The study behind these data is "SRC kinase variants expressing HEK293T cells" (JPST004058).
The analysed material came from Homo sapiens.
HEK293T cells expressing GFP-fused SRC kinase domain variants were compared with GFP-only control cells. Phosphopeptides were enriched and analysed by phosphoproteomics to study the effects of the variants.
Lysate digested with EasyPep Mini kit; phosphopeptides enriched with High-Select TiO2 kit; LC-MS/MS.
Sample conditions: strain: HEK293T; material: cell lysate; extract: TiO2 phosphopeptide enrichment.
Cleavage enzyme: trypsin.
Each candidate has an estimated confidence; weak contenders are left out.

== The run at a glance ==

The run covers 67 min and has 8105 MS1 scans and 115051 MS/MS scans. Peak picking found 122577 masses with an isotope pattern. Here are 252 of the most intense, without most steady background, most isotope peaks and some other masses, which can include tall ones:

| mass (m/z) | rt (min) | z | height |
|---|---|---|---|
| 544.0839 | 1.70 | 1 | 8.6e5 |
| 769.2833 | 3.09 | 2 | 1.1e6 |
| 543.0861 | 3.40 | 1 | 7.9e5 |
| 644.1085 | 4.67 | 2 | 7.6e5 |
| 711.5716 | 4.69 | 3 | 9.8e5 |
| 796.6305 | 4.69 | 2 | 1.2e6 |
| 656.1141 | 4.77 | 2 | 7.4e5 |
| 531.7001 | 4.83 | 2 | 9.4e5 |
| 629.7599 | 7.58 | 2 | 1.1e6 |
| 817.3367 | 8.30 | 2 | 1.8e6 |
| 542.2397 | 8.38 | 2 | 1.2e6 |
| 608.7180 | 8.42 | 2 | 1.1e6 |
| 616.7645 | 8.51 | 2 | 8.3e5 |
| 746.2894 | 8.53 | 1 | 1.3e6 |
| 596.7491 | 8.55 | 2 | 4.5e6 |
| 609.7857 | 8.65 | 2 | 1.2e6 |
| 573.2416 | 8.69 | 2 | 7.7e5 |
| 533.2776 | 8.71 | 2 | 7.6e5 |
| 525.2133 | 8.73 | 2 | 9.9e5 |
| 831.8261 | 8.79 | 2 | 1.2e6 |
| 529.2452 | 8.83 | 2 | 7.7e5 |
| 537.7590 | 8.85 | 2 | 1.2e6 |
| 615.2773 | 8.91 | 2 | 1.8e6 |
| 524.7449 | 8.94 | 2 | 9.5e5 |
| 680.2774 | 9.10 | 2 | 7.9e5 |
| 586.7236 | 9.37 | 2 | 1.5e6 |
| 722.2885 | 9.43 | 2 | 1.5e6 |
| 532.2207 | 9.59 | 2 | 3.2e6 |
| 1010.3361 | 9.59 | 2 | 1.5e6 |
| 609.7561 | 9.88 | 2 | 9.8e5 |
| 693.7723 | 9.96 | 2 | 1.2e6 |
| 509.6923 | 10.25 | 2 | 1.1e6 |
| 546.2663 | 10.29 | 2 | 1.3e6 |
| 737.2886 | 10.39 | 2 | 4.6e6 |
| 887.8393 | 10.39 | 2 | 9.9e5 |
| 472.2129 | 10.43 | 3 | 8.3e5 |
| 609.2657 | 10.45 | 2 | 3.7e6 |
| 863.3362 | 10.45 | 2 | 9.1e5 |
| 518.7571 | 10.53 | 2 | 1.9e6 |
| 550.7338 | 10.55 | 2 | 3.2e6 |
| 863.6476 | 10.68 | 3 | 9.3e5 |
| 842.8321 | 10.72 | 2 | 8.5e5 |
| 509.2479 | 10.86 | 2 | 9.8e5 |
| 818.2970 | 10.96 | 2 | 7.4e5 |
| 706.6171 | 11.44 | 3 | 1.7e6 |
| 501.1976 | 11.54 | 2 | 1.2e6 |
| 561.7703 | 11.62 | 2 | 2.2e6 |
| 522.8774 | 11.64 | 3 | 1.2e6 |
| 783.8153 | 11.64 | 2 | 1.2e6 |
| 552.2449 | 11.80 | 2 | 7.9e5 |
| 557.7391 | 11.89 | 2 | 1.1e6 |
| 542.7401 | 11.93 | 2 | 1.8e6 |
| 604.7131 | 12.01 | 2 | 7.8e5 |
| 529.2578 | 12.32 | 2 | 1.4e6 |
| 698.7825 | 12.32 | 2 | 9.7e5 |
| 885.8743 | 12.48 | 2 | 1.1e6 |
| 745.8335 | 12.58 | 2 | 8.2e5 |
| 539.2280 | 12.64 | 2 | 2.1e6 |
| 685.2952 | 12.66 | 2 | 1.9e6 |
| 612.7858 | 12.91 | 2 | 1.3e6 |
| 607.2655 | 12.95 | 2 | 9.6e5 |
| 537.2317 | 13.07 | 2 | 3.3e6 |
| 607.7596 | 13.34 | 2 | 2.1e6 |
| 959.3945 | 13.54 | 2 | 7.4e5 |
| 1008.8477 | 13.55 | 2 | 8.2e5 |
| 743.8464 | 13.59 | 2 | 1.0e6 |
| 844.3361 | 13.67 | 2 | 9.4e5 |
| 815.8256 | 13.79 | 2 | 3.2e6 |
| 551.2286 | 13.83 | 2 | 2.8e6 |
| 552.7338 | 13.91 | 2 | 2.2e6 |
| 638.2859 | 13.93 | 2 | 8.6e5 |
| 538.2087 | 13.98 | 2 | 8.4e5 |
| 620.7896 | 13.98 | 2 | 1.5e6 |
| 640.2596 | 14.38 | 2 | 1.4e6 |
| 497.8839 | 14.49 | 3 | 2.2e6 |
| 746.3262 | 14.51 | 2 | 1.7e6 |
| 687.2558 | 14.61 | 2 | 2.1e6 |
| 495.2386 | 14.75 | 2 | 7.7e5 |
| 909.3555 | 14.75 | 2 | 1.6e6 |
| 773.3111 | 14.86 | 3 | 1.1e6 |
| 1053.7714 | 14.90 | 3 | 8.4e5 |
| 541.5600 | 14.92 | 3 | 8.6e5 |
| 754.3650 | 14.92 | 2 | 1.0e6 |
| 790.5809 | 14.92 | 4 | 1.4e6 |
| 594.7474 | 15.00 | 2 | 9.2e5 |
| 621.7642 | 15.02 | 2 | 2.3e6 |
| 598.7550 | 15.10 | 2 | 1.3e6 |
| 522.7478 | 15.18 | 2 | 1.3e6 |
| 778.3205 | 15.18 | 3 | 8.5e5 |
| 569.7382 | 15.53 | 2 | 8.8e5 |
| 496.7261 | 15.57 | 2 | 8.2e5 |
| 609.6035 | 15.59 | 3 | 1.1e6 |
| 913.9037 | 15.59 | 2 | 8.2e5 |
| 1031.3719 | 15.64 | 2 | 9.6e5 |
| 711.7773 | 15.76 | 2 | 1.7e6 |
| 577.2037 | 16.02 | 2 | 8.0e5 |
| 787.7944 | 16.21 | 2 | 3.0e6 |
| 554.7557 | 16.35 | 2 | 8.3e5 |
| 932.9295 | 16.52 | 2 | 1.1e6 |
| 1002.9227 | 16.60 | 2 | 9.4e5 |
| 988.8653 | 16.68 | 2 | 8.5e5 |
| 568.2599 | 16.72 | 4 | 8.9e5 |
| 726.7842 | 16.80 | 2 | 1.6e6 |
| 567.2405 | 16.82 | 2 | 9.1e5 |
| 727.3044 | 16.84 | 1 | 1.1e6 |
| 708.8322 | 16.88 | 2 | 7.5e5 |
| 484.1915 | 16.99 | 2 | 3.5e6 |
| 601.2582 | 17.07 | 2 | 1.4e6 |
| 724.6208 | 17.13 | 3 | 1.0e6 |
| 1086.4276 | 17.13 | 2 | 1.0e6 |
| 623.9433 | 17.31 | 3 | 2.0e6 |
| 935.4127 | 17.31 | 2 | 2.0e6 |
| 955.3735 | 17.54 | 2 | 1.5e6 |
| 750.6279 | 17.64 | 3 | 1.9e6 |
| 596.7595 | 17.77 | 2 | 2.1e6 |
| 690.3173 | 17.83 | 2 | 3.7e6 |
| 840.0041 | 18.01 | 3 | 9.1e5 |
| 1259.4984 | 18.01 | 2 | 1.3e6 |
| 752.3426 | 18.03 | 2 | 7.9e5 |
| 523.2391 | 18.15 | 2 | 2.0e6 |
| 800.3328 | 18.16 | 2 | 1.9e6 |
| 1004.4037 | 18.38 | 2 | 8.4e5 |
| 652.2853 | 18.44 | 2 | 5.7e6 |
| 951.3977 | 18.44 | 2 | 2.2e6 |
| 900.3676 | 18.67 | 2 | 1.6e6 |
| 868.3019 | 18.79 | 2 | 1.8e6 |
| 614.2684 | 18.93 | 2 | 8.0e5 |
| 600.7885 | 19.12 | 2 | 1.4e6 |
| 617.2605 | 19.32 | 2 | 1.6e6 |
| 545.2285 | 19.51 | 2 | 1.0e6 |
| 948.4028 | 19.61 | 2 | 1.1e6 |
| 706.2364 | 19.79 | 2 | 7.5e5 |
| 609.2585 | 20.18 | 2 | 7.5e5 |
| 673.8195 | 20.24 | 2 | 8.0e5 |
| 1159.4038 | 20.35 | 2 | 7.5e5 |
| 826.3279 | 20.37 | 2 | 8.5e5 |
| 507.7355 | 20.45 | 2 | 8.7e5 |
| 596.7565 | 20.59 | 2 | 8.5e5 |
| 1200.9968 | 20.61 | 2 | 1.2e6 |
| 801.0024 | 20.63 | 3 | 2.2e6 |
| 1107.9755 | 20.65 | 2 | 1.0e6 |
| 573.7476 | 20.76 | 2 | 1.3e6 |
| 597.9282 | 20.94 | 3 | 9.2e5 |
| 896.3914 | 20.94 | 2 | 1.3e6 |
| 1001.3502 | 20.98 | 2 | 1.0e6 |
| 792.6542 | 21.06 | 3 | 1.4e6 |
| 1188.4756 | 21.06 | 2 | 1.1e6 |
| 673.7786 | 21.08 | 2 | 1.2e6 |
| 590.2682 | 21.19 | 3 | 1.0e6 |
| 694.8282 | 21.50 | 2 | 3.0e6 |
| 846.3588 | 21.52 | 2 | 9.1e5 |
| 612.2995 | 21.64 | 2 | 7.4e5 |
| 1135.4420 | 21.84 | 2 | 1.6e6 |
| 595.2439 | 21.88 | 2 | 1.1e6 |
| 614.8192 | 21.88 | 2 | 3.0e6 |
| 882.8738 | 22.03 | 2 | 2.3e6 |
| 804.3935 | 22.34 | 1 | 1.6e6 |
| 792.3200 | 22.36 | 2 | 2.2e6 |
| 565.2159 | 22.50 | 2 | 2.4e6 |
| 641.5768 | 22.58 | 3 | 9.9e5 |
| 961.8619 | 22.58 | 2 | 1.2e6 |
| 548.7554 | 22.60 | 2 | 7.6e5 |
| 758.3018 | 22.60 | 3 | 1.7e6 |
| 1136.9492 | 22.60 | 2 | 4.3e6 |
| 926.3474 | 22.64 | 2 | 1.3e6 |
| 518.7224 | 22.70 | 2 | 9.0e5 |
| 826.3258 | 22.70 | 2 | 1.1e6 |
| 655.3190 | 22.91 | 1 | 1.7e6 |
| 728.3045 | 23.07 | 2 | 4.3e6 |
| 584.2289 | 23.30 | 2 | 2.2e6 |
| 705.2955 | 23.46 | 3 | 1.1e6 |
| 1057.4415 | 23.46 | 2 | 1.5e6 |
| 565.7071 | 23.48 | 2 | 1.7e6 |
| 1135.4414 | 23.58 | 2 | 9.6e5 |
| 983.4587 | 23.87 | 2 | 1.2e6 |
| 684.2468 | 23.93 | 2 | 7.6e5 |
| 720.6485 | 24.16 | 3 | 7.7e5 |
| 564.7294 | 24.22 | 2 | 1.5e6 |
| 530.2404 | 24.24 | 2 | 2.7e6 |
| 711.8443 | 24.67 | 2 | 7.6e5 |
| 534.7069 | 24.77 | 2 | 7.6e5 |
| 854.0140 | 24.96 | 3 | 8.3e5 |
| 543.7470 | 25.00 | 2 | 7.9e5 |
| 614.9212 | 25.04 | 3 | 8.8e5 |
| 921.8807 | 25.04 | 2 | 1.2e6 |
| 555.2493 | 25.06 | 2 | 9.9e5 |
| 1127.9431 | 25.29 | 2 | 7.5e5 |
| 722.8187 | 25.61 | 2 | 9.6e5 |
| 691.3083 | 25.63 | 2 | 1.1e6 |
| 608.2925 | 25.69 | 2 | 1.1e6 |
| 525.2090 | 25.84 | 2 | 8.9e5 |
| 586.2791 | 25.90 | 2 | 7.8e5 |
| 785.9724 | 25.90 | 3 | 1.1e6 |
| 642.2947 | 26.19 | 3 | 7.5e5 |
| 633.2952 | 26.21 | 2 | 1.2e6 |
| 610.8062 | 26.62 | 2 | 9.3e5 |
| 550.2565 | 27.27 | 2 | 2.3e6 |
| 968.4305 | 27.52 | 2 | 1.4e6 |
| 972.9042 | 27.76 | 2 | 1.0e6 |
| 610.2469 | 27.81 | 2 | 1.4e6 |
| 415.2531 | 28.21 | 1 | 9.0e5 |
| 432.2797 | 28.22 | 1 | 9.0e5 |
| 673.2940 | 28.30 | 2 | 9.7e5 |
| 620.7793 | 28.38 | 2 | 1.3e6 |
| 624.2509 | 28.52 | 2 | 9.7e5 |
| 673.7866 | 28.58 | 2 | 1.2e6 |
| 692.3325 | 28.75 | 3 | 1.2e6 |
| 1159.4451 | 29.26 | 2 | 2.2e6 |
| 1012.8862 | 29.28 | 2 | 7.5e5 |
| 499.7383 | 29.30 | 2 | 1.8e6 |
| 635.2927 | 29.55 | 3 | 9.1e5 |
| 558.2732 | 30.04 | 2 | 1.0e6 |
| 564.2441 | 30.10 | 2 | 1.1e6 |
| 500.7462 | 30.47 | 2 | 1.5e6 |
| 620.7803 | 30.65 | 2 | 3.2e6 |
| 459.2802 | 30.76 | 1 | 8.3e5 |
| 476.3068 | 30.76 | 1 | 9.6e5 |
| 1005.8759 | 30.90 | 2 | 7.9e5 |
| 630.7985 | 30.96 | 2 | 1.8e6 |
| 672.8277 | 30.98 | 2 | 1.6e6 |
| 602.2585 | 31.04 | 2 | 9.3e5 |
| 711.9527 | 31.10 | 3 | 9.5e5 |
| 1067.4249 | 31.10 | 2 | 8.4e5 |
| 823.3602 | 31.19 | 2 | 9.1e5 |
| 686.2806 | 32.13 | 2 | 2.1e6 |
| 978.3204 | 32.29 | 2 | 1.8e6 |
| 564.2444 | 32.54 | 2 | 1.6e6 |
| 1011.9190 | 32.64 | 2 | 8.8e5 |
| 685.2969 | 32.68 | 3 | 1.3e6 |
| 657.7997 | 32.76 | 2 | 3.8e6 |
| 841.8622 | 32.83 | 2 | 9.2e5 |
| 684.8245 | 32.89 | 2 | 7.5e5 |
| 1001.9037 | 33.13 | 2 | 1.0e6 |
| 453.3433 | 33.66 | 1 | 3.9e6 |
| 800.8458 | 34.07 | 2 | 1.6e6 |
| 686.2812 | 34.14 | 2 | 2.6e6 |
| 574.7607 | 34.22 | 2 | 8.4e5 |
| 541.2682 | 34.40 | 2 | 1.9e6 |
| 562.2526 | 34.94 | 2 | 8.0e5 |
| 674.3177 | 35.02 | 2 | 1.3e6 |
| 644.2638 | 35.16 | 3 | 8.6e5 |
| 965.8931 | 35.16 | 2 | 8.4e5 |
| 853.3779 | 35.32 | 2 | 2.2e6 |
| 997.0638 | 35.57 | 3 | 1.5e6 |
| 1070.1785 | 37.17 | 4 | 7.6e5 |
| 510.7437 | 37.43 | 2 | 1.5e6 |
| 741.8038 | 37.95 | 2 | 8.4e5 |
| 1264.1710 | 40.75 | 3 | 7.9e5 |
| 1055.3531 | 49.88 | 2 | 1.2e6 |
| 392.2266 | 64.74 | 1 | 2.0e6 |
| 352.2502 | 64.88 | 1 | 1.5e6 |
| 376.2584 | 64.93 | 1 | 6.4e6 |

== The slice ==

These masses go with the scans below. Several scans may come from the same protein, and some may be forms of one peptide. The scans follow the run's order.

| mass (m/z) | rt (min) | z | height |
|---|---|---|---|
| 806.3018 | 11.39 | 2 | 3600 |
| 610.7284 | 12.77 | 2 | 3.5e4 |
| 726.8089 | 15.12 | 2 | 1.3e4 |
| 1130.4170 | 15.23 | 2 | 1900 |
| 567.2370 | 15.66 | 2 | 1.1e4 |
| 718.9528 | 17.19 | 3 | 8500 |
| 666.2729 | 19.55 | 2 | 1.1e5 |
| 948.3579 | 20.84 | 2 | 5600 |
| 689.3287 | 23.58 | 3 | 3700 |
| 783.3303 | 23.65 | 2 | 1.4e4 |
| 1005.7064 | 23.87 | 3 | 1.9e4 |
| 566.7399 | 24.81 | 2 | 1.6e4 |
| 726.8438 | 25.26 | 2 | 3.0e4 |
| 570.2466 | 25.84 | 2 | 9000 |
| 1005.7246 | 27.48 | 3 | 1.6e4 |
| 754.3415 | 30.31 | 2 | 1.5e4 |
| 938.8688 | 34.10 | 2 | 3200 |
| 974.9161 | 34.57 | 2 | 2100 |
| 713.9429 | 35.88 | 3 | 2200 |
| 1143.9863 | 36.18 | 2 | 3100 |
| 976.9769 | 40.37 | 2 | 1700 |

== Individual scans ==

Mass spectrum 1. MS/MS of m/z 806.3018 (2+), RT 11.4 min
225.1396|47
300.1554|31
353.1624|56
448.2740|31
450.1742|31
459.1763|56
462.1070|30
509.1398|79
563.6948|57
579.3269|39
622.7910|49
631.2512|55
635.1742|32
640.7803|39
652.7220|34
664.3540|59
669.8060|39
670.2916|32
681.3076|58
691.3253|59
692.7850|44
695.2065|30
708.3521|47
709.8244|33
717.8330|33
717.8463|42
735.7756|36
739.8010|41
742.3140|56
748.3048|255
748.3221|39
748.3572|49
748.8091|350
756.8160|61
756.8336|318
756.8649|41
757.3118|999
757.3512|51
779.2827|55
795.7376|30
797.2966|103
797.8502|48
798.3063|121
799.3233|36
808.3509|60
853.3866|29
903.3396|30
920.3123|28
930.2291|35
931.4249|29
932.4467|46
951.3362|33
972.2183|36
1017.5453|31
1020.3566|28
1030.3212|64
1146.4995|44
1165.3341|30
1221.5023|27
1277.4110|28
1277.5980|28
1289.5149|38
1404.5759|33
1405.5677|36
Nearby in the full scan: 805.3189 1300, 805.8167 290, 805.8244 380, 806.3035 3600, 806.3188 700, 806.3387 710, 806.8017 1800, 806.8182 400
Match: HSS[Phospho]SSS[Phospho]QSSEISTK
Probability: 10%
Could also be: HSSS[Phospho]SS[Phospho]QSSEISTK, probability 10%; HSSSS[Phospho]S[Phospho]QSSEISTK, probability 10%; HSSS[Phospho]S[Phospho]SQSSEISTK, probability 10%
The peaks do not settle the modification site.
Protein: Integrin beta-1-binding protein 1 (ITGB1BP1, O14713), if the peptide is right
Ion assignments, taking the likeliest candidate:
mz,ion
757.31,precursor-H3PO4++
797.30,precursor-H2O++
509.14,b9-H2O++
664.35,y6
1289.51,y12-H3PO4
930.23,b8-H2O
635.17,b6-H3PO4
448.27,y4
1277.41,b11

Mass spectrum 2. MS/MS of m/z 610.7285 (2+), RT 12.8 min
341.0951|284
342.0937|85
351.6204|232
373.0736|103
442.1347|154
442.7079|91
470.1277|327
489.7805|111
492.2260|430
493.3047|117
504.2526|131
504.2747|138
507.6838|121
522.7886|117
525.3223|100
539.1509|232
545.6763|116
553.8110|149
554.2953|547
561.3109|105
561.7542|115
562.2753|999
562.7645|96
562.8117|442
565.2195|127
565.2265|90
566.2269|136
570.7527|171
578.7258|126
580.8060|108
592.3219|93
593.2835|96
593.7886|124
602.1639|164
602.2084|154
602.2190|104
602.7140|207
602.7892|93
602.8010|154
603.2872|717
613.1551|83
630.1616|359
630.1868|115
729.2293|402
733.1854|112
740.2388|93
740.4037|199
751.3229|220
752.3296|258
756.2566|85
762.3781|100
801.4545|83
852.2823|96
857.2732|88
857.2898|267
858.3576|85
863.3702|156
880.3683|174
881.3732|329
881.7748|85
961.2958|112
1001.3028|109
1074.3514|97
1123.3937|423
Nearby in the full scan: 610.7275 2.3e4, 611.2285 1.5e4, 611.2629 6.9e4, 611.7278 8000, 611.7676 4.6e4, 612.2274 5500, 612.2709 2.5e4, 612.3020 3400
Match: PY[Phospho]EC[Carbamidomethyl]VQC[Carbamidomethyl]GK
Probability: 98%
Could also be: -
Protein: Zinc finger protein 24 (ZNF24, P17028) (or a close relative)
Ion assignments:
mz,ion
492.23,y4
1123.39,y8
729.23,b5
630.16,b4
470.13,b3
341.10,b2
857.29,b6
751.32,y6
880.37,y7
602.16,a4
442.13,a3
602.22,precursor-NH3++
1074.35,b8

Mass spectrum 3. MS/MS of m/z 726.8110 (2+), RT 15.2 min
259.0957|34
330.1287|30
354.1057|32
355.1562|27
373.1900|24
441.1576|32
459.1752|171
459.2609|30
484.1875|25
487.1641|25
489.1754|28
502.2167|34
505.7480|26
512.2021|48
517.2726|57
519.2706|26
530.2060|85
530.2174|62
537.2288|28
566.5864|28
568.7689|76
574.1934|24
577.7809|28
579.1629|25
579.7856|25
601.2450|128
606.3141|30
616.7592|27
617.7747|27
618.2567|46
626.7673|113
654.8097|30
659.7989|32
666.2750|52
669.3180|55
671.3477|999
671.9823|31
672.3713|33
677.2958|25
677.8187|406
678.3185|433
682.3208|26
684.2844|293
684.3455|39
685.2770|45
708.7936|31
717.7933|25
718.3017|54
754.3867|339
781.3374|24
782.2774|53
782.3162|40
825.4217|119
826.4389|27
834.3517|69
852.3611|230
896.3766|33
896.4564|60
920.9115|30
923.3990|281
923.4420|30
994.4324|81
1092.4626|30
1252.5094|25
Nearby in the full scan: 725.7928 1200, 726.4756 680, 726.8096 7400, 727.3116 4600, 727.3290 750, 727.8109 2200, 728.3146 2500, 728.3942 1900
Match: AEEEAAT[Phospho]PGGGVER
Probability: 90%
Could also be: -
Protein: Sal-like protein 2 (SALL2, Q9Y467)
Ion assignments:
mz,ion
671.35,y7
678.32,precursor-H3PO4++ isotope
677.82,precursor-H3PO4++
754.39,y8-H3PO4
684.28,b7-H3PO4
923.40,y9
852.36,y8
459.18,b4
601.25,b6
825.42,y9-H3PO4
626.77,y12++
530.21,b5
994.43,y10
834.35,y8-H2O
896.46,y10-H3PO4
517.27,y5
512.20,b5-H2O
618.26,y12-NH3++
502.22,a5
441.16,b4-H2O
330.13,b3
577.78,y12-H3PO4++
717.79,precursor-H2O++
1252.51,y12
781.34,b8-H3PO4

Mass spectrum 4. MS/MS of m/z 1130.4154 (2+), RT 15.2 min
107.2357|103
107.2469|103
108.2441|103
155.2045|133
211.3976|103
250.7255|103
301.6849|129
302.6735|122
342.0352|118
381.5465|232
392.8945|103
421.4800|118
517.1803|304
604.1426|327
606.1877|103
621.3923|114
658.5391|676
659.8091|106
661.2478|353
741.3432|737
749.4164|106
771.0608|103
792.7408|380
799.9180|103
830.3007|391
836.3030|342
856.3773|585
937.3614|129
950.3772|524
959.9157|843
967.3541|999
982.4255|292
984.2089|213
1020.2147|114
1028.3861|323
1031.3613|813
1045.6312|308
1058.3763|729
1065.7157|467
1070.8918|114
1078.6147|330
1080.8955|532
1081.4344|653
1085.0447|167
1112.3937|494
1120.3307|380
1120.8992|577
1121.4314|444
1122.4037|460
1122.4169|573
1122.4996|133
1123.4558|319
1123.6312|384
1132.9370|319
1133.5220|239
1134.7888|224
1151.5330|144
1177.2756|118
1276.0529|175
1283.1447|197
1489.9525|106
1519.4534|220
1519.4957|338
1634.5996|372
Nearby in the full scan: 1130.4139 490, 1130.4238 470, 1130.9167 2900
Match: EDDPSY[Phospho]EQSSGEDDGGHVEK
Probability: 25%
Could also be: EDDPSYEQS[Phospho]SGEDDGGHVEK, probability 20%; EDDPSYEQSS[Phospho]GEDDGGHVEK, probability 15%
The peaks do not settle the modification site.
Protein: S100P-binding protein (S100PBP, Q96BU1), if the peptide is right
Ion assignments, taking the likeliest candidate:
mz,ion
741.34,y7
1081.43,precursor-H3PO4++
856.38,y8
1519.45,b13

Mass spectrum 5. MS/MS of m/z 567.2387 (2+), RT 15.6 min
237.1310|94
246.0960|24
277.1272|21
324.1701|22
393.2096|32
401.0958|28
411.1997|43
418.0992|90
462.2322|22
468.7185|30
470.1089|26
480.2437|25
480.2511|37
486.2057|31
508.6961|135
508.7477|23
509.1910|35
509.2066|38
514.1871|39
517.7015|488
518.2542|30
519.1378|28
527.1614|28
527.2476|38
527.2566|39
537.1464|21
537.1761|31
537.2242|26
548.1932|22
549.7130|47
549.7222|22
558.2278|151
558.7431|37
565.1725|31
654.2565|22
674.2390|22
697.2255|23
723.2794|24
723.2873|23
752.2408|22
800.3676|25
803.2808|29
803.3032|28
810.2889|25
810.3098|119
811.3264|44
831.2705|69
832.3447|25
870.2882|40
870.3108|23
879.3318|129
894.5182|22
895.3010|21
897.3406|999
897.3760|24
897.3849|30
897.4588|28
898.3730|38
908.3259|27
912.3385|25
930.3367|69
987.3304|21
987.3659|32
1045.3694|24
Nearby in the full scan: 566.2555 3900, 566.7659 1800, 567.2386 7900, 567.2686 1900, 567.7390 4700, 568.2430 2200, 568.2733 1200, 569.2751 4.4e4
Match: VHSSY[Phospho]FEGK
Probability: 99%
Could also be: -
Protein: IQ motif and SEC7 domain-containing protein 1 (IQSEC1, Q6DN90)
Ion assignments:
mz,ion
897.34,y7
517.70,y8++
558.23,precursor-H2O++
508.70,y8-H2O++
879.33,y7-H2O
810.31,y6
237.13,b2
418.10,internal-SSY[Phospho]
930.34,b7
411.20,b4
509.19,y8-NH3++
987.37,b8
565.17,internal-SSY[Phospho]F
518.25,precursor-H3PO4++
480.24,y4
912.34,b7-H2O
723.28,y5
324.17,b3
462.23,y4-H2O

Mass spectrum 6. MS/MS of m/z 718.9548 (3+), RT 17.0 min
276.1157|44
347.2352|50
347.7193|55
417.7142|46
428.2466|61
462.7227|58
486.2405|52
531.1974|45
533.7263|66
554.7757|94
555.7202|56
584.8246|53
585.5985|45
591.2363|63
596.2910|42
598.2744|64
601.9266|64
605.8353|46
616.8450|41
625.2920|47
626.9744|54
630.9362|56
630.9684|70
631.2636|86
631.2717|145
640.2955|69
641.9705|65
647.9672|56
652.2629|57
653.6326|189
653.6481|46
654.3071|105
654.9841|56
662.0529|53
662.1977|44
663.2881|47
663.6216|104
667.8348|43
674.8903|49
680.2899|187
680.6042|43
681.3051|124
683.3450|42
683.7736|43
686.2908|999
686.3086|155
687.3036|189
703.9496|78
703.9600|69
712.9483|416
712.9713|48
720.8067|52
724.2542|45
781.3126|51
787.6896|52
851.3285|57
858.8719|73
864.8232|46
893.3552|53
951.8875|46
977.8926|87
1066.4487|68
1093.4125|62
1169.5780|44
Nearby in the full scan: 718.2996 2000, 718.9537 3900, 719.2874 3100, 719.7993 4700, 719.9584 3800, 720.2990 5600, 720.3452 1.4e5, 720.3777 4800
Match: S[Phospho]PSSESS[Phospho]PQHPT[Phospho]PPARPR
Probability: 25%
Could also be: S[Phospho]PSSES[Phospho]SPQHPT[Phospho]PPARPR, probability 5%; SPSS[Phospho]ESS[Phospho]PQHPT[Phospho]PPARPR, probability 5%
The peaks do not settle the modification site.
Protein: Dual specificity mitogen-activated protein kinase kinase 7 (MAP2K7, O14733), if the peptide is right
Ion assignments, taking the likeliest candidate:
mz,ion
686.29,precursor-H3PO4+++
712.95,precursor-H2O+++
663.62,y17+++ isotope
554.78,y9++
858.87,y14++
601.93,y15+++
630.94,y16+++
893.36,b16-H3PO4++
486.24,y8++
663.29,y17+++

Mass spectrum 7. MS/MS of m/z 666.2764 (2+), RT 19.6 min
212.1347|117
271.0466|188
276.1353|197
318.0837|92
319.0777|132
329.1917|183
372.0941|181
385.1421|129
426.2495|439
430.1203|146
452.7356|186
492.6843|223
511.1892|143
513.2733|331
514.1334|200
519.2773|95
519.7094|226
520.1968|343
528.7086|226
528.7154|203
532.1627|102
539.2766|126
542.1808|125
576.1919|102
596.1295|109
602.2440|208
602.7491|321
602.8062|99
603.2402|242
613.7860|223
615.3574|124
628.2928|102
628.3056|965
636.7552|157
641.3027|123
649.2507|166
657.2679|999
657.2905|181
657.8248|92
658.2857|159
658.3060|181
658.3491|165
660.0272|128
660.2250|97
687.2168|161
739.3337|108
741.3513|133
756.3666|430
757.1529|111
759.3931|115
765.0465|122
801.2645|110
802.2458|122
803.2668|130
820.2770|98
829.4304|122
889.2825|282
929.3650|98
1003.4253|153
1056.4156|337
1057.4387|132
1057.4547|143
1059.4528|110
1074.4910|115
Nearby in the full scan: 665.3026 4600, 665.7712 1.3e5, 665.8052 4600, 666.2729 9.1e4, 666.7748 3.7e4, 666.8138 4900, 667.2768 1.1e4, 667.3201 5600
Match: QFGY[Phospho]QDSPGPR
Probability: 99%
Could also be: -
Protein: Zinc finger protein 24 (ZNF24, P17028)
Ion assignments:
mz,ion
657.27,precursor-H2O++
628.31,y6
426.25,y4
756.37,y7
520.20,y9-NH3++
1056.42,y9
513.27,y5
889.28,b7-NH3
519.71,y9-H2O++
528.71,y9++
602.24,y10++
276.14,b2
329.19,y3
372.09,internal-Y[Phospho]Q
687.22,b5-NH3
802.25,b6-NH3
801.26,b6-H2O
739.33,y7-NH3
576.19,b4

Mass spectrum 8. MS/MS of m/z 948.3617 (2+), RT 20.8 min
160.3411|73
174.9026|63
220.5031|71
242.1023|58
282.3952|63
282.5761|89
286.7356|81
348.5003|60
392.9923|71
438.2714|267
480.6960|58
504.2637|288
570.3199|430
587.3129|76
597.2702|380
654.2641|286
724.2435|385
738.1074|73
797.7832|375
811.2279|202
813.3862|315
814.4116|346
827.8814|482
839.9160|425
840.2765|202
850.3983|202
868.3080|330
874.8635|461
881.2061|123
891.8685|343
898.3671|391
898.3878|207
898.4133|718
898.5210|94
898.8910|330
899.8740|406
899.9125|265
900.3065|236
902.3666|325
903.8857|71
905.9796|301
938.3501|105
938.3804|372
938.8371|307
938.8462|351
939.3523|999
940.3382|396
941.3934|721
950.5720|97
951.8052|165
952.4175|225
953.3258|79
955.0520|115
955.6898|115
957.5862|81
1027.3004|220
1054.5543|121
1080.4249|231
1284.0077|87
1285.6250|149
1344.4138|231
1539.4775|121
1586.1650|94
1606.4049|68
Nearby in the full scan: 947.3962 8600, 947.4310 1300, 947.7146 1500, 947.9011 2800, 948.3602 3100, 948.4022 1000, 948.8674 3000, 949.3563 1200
Match: Y[Phospho]NQTHY[Phospho]DFDNPPPK
Probability: 75%
Could also be: YNQT[Phospho]HY[Phospho]DFDNPPPK, probability 15%
The peaks do not settle the modification site.
Protein: Splicing factor Cactin (CACTIN, Q8WUQ7)
Ion assignments, taking the likeliest candidate:
mz,ion
939.35,precursor-H2O++
724.24,b5
814.41,y7
438.27,y4
1344.41,b9

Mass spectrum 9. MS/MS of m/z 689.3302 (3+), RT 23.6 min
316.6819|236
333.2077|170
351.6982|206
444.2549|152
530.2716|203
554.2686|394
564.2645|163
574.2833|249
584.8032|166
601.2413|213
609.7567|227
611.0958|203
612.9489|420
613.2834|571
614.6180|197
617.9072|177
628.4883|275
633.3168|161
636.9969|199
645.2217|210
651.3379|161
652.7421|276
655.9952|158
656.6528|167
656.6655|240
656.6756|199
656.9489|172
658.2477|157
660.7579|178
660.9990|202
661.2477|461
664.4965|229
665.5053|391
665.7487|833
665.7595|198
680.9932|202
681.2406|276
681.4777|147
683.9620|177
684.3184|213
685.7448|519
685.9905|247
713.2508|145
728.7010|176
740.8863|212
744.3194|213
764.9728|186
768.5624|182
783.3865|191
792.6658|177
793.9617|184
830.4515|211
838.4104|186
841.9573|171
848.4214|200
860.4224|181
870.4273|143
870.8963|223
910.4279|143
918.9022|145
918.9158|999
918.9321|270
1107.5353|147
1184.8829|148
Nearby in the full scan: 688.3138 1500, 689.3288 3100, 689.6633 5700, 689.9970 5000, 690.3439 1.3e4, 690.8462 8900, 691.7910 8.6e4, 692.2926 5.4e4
Match: TKPPRPDS[Phospho]PATT[Phospho]PNISVK
Probability: 65%
Could also be: TKPPRPDS[Phospho]PAT[Phospho]TPNISVK, probability 15%; TKPPRPDS[Phospho]PATTPNIS[Phospho]VK, probability 5%
The peaks do not settle the modification site.
Protein: ETS-related transcription factor Elf-1 (ELF1, P32519)
Ion assignments, taking the likeliest candidate:
mz,ion
918.92,y16++
613.28,y16+++ isotope
612.95,y16+++
554.27,y10++
656.67,precursor-H3PO4+++
838.41,y7
333.21,y3
564.26,b10++
1107.54,y10

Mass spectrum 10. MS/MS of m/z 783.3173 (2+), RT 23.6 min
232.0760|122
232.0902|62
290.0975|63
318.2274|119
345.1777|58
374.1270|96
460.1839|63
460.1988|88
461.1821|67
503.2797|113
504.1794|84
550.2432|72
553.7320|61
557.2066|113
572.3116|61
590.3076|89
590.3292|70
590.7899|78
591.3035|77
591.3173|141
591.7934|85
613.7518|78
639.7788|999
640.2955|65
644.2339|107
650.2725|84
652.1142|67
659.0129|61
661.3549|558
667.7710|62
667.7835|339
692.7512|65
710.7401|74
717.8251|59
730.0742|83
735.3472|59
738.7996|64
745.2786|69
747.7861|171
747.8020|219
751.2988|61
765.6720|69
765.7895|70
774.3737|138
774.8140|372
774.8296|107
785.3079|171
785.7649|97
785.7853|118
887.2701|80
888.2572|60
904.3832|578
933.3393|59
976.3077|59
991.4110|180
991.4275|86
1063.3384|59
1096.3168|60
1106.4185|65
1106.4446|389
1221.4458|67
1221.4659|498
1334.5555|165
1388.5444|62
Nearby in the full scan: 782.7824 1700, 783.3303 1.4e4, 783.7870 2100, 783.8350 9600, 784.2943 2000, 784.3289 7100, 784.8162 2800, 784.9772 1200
Match: AC[Carbamidomethyl]LDDSY[Phospho]ASGEGLK
Probability: 99%
Could also be: -
Protein: IQ motif and SEC7 domain-containing protein 1 (IQSEC1, Q6DN90)
Ion assignments:
mz,ion
904.38,y8
661.35,y7
1221.47,y11
1106.44,y10
774.81,precursor-NH3++
667.78,y12++
747.80,y13++
991.41,y9
1334.56,y12
232.08,b2
557.21,b5-H2O
503.28,y5
644.23,b6-H2O
590.31,y6
504.18,internal-C[Carbamidomethyl]LDD
887.27,b7-H2O
738.80,y13-H2O++
460.18,b4
553.73,y10++
572.31,y6-H2O
976.31,b8
1063.34,b9

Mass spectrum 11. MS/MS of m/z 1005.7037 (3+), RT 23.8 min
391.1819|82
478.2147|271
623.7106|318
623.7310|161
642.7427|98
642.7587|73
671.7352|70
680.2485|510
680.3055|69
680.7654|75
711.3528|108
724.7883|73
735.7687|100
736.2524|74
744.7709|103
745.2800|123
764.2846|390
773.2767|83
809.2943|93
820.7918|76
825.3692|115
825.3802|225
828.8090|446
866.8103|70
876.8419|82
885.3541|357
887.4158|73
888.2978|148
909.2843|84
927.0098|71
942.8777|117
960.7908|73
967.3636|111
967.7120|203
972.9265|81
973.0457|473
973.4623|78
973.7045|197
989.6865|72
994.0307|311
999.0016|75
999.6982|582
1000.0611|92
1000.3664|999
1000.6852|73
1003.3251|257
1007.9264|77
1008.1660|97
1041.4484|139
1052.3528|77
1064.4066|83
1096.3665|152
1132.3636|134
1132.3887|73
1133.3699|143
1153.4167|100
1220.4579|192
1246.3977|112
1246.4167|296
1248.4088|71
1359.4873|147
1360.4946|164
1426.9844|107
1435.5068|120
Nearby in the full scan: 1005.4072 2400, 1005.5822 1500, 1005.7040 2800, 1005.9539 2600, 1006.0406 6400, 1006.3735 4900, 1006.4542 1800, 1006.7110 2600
Match: HSTSPSLDSEY[Phospho]NEELNEDDS[Phospho]QSDEK
Probability: 95%
Could also be: -
Protein: Replication factor C subunit 1 (RFC1, P35251)
Ion assignments:
mz,ion
999.70,precursor-H2O+++
680.25,y11++
973.05,precursor-H3PO4+++
828.81,b14++
764.28,b13++
885.35,b15++
623.71,y10++
1246.42,y10
478.21,y4
1003.33,y8
1220.46,b21-H3PO4++
1360.49,y11 isotope
888.30,y7
1359.49,y11
1133.37,y9 isotope
1041.45,b10
1132.36,y9
825.37,b8
744.77,y12++
735.77,y12-H2O++
642.74,b11++
809.29,y13++
773.28,y6
1064.41,b18++
391.18,y3
876.84,b15-NH3++
1052.35,y16++
736.25,y12-NH3++
671.74,y11-NH3++

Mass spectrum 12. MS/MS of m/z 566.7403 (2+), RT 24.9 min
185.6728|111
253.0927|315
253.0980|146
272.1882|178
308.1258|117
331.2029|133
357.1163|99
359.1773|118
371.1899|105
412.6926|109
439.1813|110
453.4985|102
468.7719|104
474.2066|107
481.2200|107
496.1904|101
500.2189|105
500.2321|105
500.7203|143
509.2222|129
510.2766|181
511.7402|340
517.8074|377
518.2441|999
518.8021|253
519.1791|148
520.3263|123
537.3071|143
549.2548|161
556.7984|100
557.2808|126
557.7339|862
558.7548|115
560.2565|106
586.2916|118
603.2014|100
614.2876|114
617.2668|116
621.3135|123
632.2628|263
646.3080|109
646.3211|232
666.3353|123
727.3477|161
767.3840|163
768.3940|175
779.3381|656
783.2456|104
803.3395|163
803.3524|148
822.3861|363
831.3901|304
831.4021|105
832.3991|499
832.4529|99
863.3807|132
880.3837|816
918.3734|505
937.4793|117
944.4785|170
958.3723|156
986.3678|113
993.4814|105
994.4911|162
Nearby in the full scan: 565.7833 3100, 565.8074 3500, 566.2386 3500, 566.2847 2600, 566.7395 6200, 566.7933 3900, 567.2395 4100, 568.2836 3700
Match: DHTFLY[Phospho]EK
Probability: 99%
Could also be: -
Protein: Ergosterol biosynthetic protein 28 homolog (ERG28, Q9UKR5)
Ion assignments:
mz,ion
557.73,precursor-H2O++
880.38,y6
779.34,y5
253.09,b2
632.26,y4
958.37,a7
519.18,y3
500.72,y7-NH3++
509.22,y7++
586.29,a5
308.13,y4-NH3++
614.29,b5
986.37,b7
500.22,y7-H2O++

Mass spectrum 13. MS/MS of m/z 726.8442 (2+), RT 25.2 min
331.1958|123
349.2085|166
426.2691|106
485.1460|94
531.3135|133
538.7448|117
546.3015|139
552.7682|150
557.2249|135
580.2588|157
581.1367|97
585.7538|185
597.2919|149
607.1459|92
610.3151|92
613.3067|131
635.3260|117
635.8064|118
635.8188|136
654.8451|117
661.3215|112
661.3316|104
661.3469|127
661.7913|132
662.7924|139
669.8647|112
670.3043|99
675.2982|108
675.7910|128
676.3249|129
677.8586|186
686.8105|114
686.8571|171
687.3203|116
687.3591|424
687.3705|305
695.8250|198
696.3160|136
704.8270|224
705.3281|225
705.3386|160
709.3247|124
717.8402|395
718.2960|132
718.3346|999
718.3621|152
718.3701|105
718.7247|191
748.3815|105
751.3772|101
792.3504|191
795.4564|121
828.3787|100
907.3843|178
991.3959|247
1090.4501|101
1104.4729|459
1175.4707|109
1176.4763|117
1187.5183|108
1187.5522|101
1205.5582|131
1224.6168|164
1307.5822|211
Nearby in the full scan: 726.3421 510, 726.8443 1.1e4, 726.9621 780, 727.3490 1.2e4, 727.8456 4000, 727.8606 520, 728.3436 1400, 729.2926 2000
Match: IFREDY[Phospho]SITTK
Probability: 99%
Could also be: -
Protein: Probable ATP-dependent RNA helicase DDX23 (DDX23, Q9BUQ8)
Ion assignments:
mz,ion
718.33,precursor-NH3++
1104.47,b8
717.84,precursor-H2O++
991.40,b7
792.35,y6
677.86,precursor-H3PO4++
907.38,y7
349.21,y3
546.30,b4
531.31,y5-H2O
661.79,y10-NH3++
331.20,y3-H2O
1187.52,b9-H2O
661.33,b5
670.30,y10++

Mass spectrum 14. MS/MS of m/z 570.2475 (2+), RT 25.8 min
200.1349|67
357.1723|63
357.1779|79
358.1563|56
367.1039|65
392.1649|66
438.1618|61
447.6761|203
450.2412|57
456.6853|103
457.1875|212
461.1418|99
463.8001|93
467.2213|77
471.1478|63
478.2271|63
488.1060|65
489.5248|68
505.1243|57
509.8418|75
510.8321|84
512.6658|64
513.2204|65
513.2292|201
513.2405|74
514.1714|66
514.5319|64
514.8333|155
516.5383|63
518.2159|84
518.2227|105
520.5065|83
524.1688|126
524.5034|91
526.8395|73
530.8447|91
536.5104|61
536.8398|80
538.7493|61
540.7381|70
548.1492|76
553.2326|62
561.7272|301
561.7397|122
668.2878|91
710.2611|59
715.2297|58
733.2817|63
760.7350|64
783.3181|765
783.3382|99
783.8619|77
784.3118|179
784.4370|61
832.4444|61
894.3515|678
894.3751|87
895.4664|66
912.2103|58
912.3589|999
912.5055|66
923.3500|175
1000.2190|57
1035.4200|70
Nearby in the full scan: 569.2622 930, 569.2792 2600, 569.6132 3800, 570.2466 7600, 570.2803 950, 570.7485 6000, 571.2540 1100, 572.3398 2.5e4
Match: NIEDY[Phospho]IHR
Probability: 99%
Could also be: -
Protein: Probable ATP-dependent RNA helicase DDX23 (DDX23, Q9BUQ8)
Ion assignments:
mz,ion
912.36,y6
783.32,y5
894.35,y6-H2O
447.68,y6-H2O++
513.23,y7++
561.74,precursor-NH3++
456.69,y6++
668.29,y4
357.18,b3
392.16,y5++
488.11,internal-EDY[Phospho]
715.23,b5

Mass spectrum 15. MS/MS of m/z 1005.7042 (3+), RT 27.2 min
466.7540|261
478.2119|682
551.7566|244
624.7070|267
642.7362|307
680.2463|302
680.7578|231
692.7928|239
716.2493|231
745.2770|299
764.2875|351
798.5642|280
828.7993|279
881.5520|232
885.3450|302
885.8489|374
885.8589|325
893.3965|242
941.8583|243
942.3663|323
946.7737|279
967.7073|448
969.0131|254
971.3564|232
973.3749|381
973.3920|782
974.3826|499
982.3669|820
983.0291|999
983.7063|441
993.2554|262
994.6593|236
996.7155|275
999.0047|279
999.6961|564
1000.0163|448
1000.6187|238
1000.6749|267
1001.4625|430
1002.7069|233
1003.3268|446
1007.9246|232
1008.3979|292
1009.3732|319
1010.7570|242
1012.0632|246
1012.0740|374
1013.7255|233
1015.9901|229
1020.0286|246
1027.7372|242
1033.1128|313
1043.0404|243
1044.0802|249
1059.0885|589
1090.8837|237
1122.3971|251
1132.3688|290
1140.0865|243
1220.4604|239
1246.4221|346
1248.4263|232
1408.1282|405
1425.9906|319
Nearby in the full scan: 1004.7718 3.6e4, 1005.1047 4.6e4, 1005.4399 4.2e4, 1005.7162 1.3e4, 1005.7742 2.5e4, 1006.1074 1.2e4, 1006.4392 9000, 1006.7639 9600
Same precursor as scan 11, but 3 min later. The peaks in common include scan 11's b13++, b14++, b15++, y4, y8, y9, y10 and y11++.
Match: HSTSPSLDSEY[Phospho]NEELNEDDS[Phospho]QSDEK
Probability: 70%
Could also be: HSTSPSLDS[Phospho]EYNEELNEDDS[Phospho]QSDEK, probability 5%
The peaks do not settle the modification site.
Protein: Replication factor C subunit 1 (RFC1, P35251), if the peptide is right
Ion assignments, taking the likeliest candidate:
mz,ion
478.21,y4
999.70,precursor-H2O+++
1000.02,precursor-NH3+++
1003.33,y8
885.85,b15++ isotope
764.29,b13++
1246.42,y10
942.37,b16++
1425.99,b24-H2O++
642.74,b11++
680.25,y11++
885.35,b15++
1132.37,y9
828.80,b14++
1220.46,b21-H3PO4++

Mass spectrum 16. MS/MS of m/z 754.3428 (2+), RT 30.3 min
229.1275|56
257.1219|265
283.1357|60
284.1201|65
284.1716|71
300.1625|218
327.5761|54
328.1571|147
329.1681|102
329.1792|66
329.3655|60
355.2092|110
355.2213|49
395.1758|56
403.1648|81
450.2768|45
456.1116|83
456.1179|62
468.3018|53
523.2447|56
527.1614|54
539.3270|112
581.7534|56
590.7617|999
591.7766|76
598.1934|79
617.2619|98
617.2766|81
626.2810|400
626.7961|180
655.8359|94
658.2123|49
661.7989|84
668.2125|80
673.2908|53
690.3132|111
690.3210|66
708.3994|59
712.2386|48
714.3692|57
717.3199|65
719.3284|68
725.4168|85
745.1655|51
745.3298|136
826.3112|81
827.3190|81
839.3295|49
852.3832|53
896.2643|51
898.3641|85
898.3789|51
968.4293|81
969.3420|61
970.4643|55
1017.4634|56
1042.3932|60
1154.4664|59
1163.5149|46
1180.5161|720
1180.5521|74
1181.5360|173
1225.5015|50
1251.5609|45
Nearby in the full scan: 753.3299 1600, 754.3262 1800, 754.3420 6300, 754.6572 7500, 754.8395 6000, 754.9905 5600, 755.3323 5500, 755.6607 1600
Match: AGGAAPDY[Phospho]WALAHK
Probability: 99%
Could also be: -
Protein: IQ motif and SEC7 domain-containing protein 1 (IQSEC1, Q6DN90)
Ion assignments:
mz,ion
590.76,y9++
1180.52,y9
626.28,y10++
257.12,b4
328.16,b5
745.33,precursor-H2O++
539.33,y5
690.31,y12++
355.21,y3
725.42,y6
661.80,y11++
827.32,internal-PDY[Phospho]WAL isotope
617.28,y10-H2O++
826.31,internal-PDY[Phospho]WAL
968.43,y7
284.17,y2
456.12,internal-PDY[Phospho]
969.34,b9
581.75,y9-H2O++
229.13,a4
468.30,y4
1163.51,y9-NH3
1251.56,y10

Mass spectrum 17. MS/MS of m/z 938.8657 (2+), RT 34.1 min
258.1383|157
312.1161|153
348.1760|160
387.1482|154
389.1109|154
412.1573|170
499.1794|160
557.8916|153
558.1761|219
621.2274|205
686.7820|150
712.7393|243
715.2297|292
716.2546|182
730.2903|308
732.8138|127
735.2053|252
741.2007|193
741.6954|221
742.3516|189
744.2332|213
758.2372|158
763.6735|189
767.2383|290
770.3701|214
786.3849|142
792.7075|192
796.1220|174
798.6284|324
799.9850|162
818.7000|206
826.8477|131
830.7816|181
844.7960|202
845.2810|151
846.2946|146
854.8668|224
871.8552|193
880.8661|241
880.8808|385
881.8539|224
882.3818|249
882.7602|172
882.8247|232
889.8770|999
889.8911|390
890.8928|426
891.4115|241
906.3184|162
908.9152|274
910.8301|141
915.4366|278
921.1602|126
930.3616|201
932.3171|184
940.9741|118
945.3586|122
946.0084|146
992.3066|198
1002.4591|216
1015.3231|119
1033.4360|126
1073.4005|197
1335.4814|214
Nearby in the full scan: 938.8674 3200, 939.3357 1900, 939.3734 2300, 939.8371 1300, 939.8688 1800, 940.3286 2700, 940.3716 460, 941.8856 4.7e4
Match: IPDSEMLMDEGTS[Phospho]DEK
Probability: 80%
Could also be: IPDSEMLMDEGT[Phospho]SDEK, probability 10%
The peaks do not settle the modification site.
Protein: Soluble lamin-associated protein of 75 kDa (FAM169A, Q9Y6X4)
Ion assignments, taking the likeliest candidate:
mz,ion
889.88,precursor-H3PO4++
558.18,y4
1335.48,y11
930.36,precursor-NH3++
716.25,y6
845.28,y7
786.38,b7

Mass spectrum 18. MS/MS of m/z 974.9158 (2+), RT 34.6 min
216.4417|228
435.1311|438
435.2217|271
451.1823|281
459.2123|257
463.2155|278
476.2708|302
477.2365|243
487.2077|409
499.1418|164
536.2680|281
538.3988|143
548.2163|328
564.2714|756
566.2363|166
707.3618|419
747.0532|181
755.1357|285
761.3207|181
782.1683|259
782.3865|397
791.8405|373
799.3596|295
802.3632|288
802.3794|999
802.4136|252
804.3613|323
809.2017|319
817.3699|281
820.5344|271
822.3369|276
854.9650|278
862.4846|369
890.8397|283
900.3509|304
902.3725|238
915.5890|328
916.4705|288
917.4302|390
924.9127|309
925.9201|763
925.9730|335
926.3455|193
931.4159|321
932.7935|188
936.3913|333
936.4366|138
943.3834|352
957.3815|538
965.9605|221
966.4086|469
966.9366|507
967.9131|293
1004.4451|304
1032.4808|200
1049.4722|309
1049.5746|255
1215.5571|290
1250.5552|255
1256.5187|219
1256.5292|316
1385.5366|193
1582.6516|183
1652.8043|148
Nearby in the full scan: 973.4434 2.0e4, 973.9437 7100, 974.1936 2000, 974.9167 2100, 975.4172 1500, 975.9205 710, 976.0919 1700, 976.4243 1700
Match: YADLTEDQLPS[Phospho]C[Carbamidomethyl]ESLK
Probability: 75%
Could also be: YADLTEDQLPSC[Carbamidomethyl]ES[Phospho]LK, probability 15%
The peaks do not settle the modification site.
Protein: Phosphoglycerate mutase 1 (PGAM1, P18669)
Ion assignments, taking the likeliest candidate:
mz,ion
802.38,y7-H3PO4
925.92,precursor-H3PO4++
564.27,b5
966.41,precursor-NH3++
791.84,y13-NH3++
936.39,b8
1049.47,b9
900.35,y7
476.27,y4
1215.56,b11-H3PO4
536.27,a5
463.22,b4
435.22,a4
1256.52,y10
1582.65,y13-NH3

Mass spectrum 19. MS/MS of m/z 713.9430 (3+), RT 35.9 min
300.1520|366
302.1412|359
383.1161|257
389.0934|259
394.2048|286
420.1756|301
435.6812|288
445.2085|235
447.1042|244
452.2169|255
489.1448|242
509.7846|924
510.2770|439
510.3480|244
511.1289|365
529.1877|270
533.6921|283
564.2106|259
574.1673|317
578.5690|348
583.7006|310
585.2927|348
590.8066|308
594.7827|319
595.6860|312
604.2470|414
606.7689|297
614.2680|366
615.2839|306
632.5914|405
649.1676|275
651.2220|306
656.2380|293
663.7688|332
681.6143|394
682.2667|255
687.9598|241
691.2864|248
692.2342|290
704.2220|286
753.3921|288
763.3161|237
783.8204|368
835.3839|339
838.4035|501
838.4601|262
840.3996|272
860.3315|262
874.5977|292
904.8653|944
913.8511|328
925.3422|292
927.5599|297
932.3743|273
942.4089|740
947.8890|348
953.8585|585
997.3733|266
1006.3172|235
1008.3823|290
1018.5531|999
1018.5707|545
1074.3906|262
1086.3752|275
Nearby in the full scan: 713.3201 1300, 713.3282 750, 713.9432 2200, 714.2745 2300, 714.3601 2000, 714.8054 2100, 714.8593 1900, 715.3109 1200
Match: FSGWY[Phospho]DADLS[Phospho]PAGHEEAK
Probability: 50%
Could also be: FS[Phospho]GWYDADLS[Phospho]PAGHEEAK, probability 10%
The peaks do not settle the modification site.
Protein: Phosphoglycerate mutase 1 (PGAM1, P18669), if the peptide is right
Ion assignments, taking the likeliest candidate:
mz,ion
838.40,y8
783.82,b14-H3PO4++
947.89,y17-H3PO4++
997.37,b17++

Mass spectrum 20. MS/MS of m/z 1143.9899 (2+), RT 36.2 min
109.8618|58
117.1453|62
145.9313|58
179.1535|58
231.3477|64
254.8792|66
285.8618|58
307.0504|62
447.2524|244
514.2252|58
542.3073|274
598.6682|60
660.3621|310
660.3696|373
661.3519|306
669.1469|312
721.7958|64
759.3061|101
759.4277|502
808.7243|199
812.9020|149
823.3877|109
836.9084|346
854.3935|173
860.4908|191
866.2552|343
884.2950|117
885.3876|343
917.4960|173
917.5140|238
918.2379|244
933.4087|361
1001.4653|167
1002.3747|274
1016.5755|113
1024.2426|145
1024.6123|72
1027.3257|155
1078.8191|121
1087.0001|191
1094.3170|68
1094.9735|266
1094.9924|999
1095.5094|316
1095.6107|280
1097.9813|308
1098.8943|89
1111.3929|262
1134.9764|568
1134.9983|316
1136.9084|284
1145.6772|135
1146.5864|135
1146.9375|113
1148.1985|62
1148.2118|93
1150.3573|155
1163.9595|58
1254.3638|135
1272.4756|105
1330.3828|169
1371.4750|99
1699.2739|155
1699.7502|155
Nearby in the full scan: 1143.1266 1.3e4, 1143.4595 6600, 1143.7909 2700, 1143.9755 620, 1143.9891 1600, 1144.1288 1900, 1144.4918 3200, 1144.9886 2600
Match: GDSEEAS[Phospho]GAEEEVGTVAAAATAGK
Probability: 60%
Could also be: GDS[Phospho]EEASGAEEEVGTVAAAATAGK, probability 30%
The peaks do not settle the modification site.
Protein: Sal-like protein 2 (SALL2, Q9Y467)
Ion assignments, taking the likeliest candidate:
mz,ion
1094.99,precursor-H3PO4++
1134.98,precursor-H2O++
759.43,y9
660.37,y8
866.26,b9-H2O
885.39,y19++
447.25,y5
917.51,y11
860.49,y10
1016.58,y12
1272.48,b13-H3PO4

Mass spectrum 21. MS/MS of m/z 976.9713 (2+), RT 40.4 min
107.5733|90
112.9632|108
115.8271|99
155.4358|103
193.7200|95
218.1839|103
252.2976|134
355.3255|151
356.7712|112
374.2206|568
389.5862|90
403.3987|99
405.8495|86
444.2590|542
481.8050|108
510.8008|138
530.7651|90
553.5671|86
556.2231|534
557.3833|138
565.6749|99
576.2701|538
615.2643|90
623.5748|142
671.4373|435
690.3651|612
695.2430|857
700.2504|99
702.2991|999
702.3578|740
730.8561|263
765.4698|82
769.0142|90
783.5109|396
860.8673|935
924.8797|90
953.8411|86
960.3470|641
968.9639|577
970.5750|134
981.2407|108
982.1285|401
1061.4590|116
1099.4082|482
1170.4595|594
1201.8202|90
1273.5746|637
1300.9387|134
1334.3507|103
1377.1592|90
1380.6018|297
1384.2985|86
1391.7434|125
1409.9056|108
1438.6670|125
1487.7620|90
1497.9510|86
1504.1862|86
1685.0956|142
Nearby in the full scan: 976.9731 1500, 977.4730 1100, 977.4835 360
Match: IEESDQGPY[Phospho]AIILAPTR
Probability: 85%
Could also be: -
Protein: Probable ATP-dependent RNA helicase DDX23 (DDX23, Q9BUQ8)
Ion assignments:
mz,ion
702.30,b6
690.37,y12++
1170.46,b10
444.26,y4
556.22,b5-H2O
1099.41,b9
783.51,y7

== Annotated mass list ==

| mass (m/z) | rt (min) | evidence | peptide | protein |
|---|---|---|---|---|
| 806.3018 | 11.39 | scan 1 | HSS[Phospho]SSS[Phospho]QSSEISTK (only a guess) | ITGB1BP1, if the peptide is right |
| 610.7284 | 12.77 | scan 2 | PY[Phospho]EC[Carbamidomethyl]VQC[Carbamidomethyl]GK | ZNF24 (or a close relative) |
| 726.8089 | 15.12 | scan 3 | AEEEAAT[Phospho]PGGGVER | SALL2 |
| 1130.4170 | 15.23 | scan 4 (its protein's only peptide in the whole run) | EDDPSY[Phospho]EQSSGEDDGGHVEK (only a guess) | S100PBP, if the peptide is right (rests on one peptide) |
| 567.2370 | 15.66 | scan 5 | VHSSY[Phospho]FEGK | IQSEC1 |
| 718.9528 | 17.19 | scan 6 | S[Phospho]PSSESS[Phospho]PQHPT[Phospho]PPARPR (only a guess) | MAP2K7, if the peptide is right |
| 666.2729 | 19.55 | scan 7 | QFGY[Phospho]QDSPGPR | ZNF24 |
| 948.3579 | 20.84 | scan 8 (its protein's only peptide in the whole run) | Y[Phospho]NQTHY[Phospho]DFDNPPPK (site uncertain) | CACTIN (rests on one peptide) |
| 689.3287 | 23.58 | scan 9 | TKPPRPDS[Phospho]PATT[Phospho]PNISVK (site uncertain) | ELF1 |
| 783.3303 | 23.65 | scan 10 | AC[Carbamidomethyl]LDDSY[Phospho]ASGEGLK | IQSEC1 |
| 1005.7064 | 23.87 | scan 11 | HSTSPSLDSEY[Phospho]NEELNEDDS[Phospho]QSDEK | RFC1 |
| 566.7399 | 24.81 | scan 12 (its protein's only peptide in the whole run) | DHTFLY[Phospho]EK | ERG28 (rests on one peptide) |
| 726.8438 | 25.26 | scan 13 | IFREDY[Phospho]SITTK | DDX23 |
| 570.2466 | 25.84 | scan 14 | NIEDY[Phospho]IHR | DDX23 |
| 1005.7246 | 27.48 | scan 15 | HSTSPSLDSEY[Phospho]NEELNEDDS[Phospho]QSDEK (uncertain) | RFC1, if the peptide is right |
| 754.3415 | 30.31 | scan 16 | AGGAAPDY[Phospho]WALAHK | IQSEC1 |
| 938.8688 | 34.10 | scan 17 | IPDSEMLMDEGTS[Phospho]DEK (site uncertain) | FAM169A |
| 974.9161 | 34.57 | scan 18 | YADLTEDQLPS[Phospho]C[Carbamidomethyl]ESLK (site uncertain) | PGAM1 |
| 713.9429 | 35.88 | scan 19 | FSGWY[Phospho]DADLS[Phospho]PAGHEEAK (only a guess) | PGAM1, if the peptide is right |
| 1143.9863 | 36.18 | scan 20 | GDSEEAS[Phospho]GAEEEVGTVAAAATAGK (site uncertain) | SALL2 |
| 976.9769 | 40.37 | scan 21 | IEESDQGPY[Phospho]AIILAPTR | DDX23 |

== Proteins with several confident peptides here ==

- Scans 2 and 7: 2 peptides of Zinc finger protein 24 (ZNF24, P17028). These scans cover residues 57-67 and 334-342 of its 368 residues. 1 of the peptides could also come from a close relative.
- Scans 3 and 20: 2 peptides of Sal-like protein 2 (SALL2, Q9Y467). These scans cover residues 461-474 and 800-823 of its 1007 residues.
- Scans 5, 10 and 16: 3 peptides of IQ motif and SEC7 domain-containing protein 1 (IQSEC1, Q6DN90). These scans cover residues 187-195, 336-349 and 905-918 of its 963 residues.
- Scans 13, 14 and 21: 3 peptides of Probable ATP-dependent RNA helicase DDX23 (DDX23, Q9BUQ8). These scans cover residues 372-382, 462-478 and 744-751 of its 820 residues.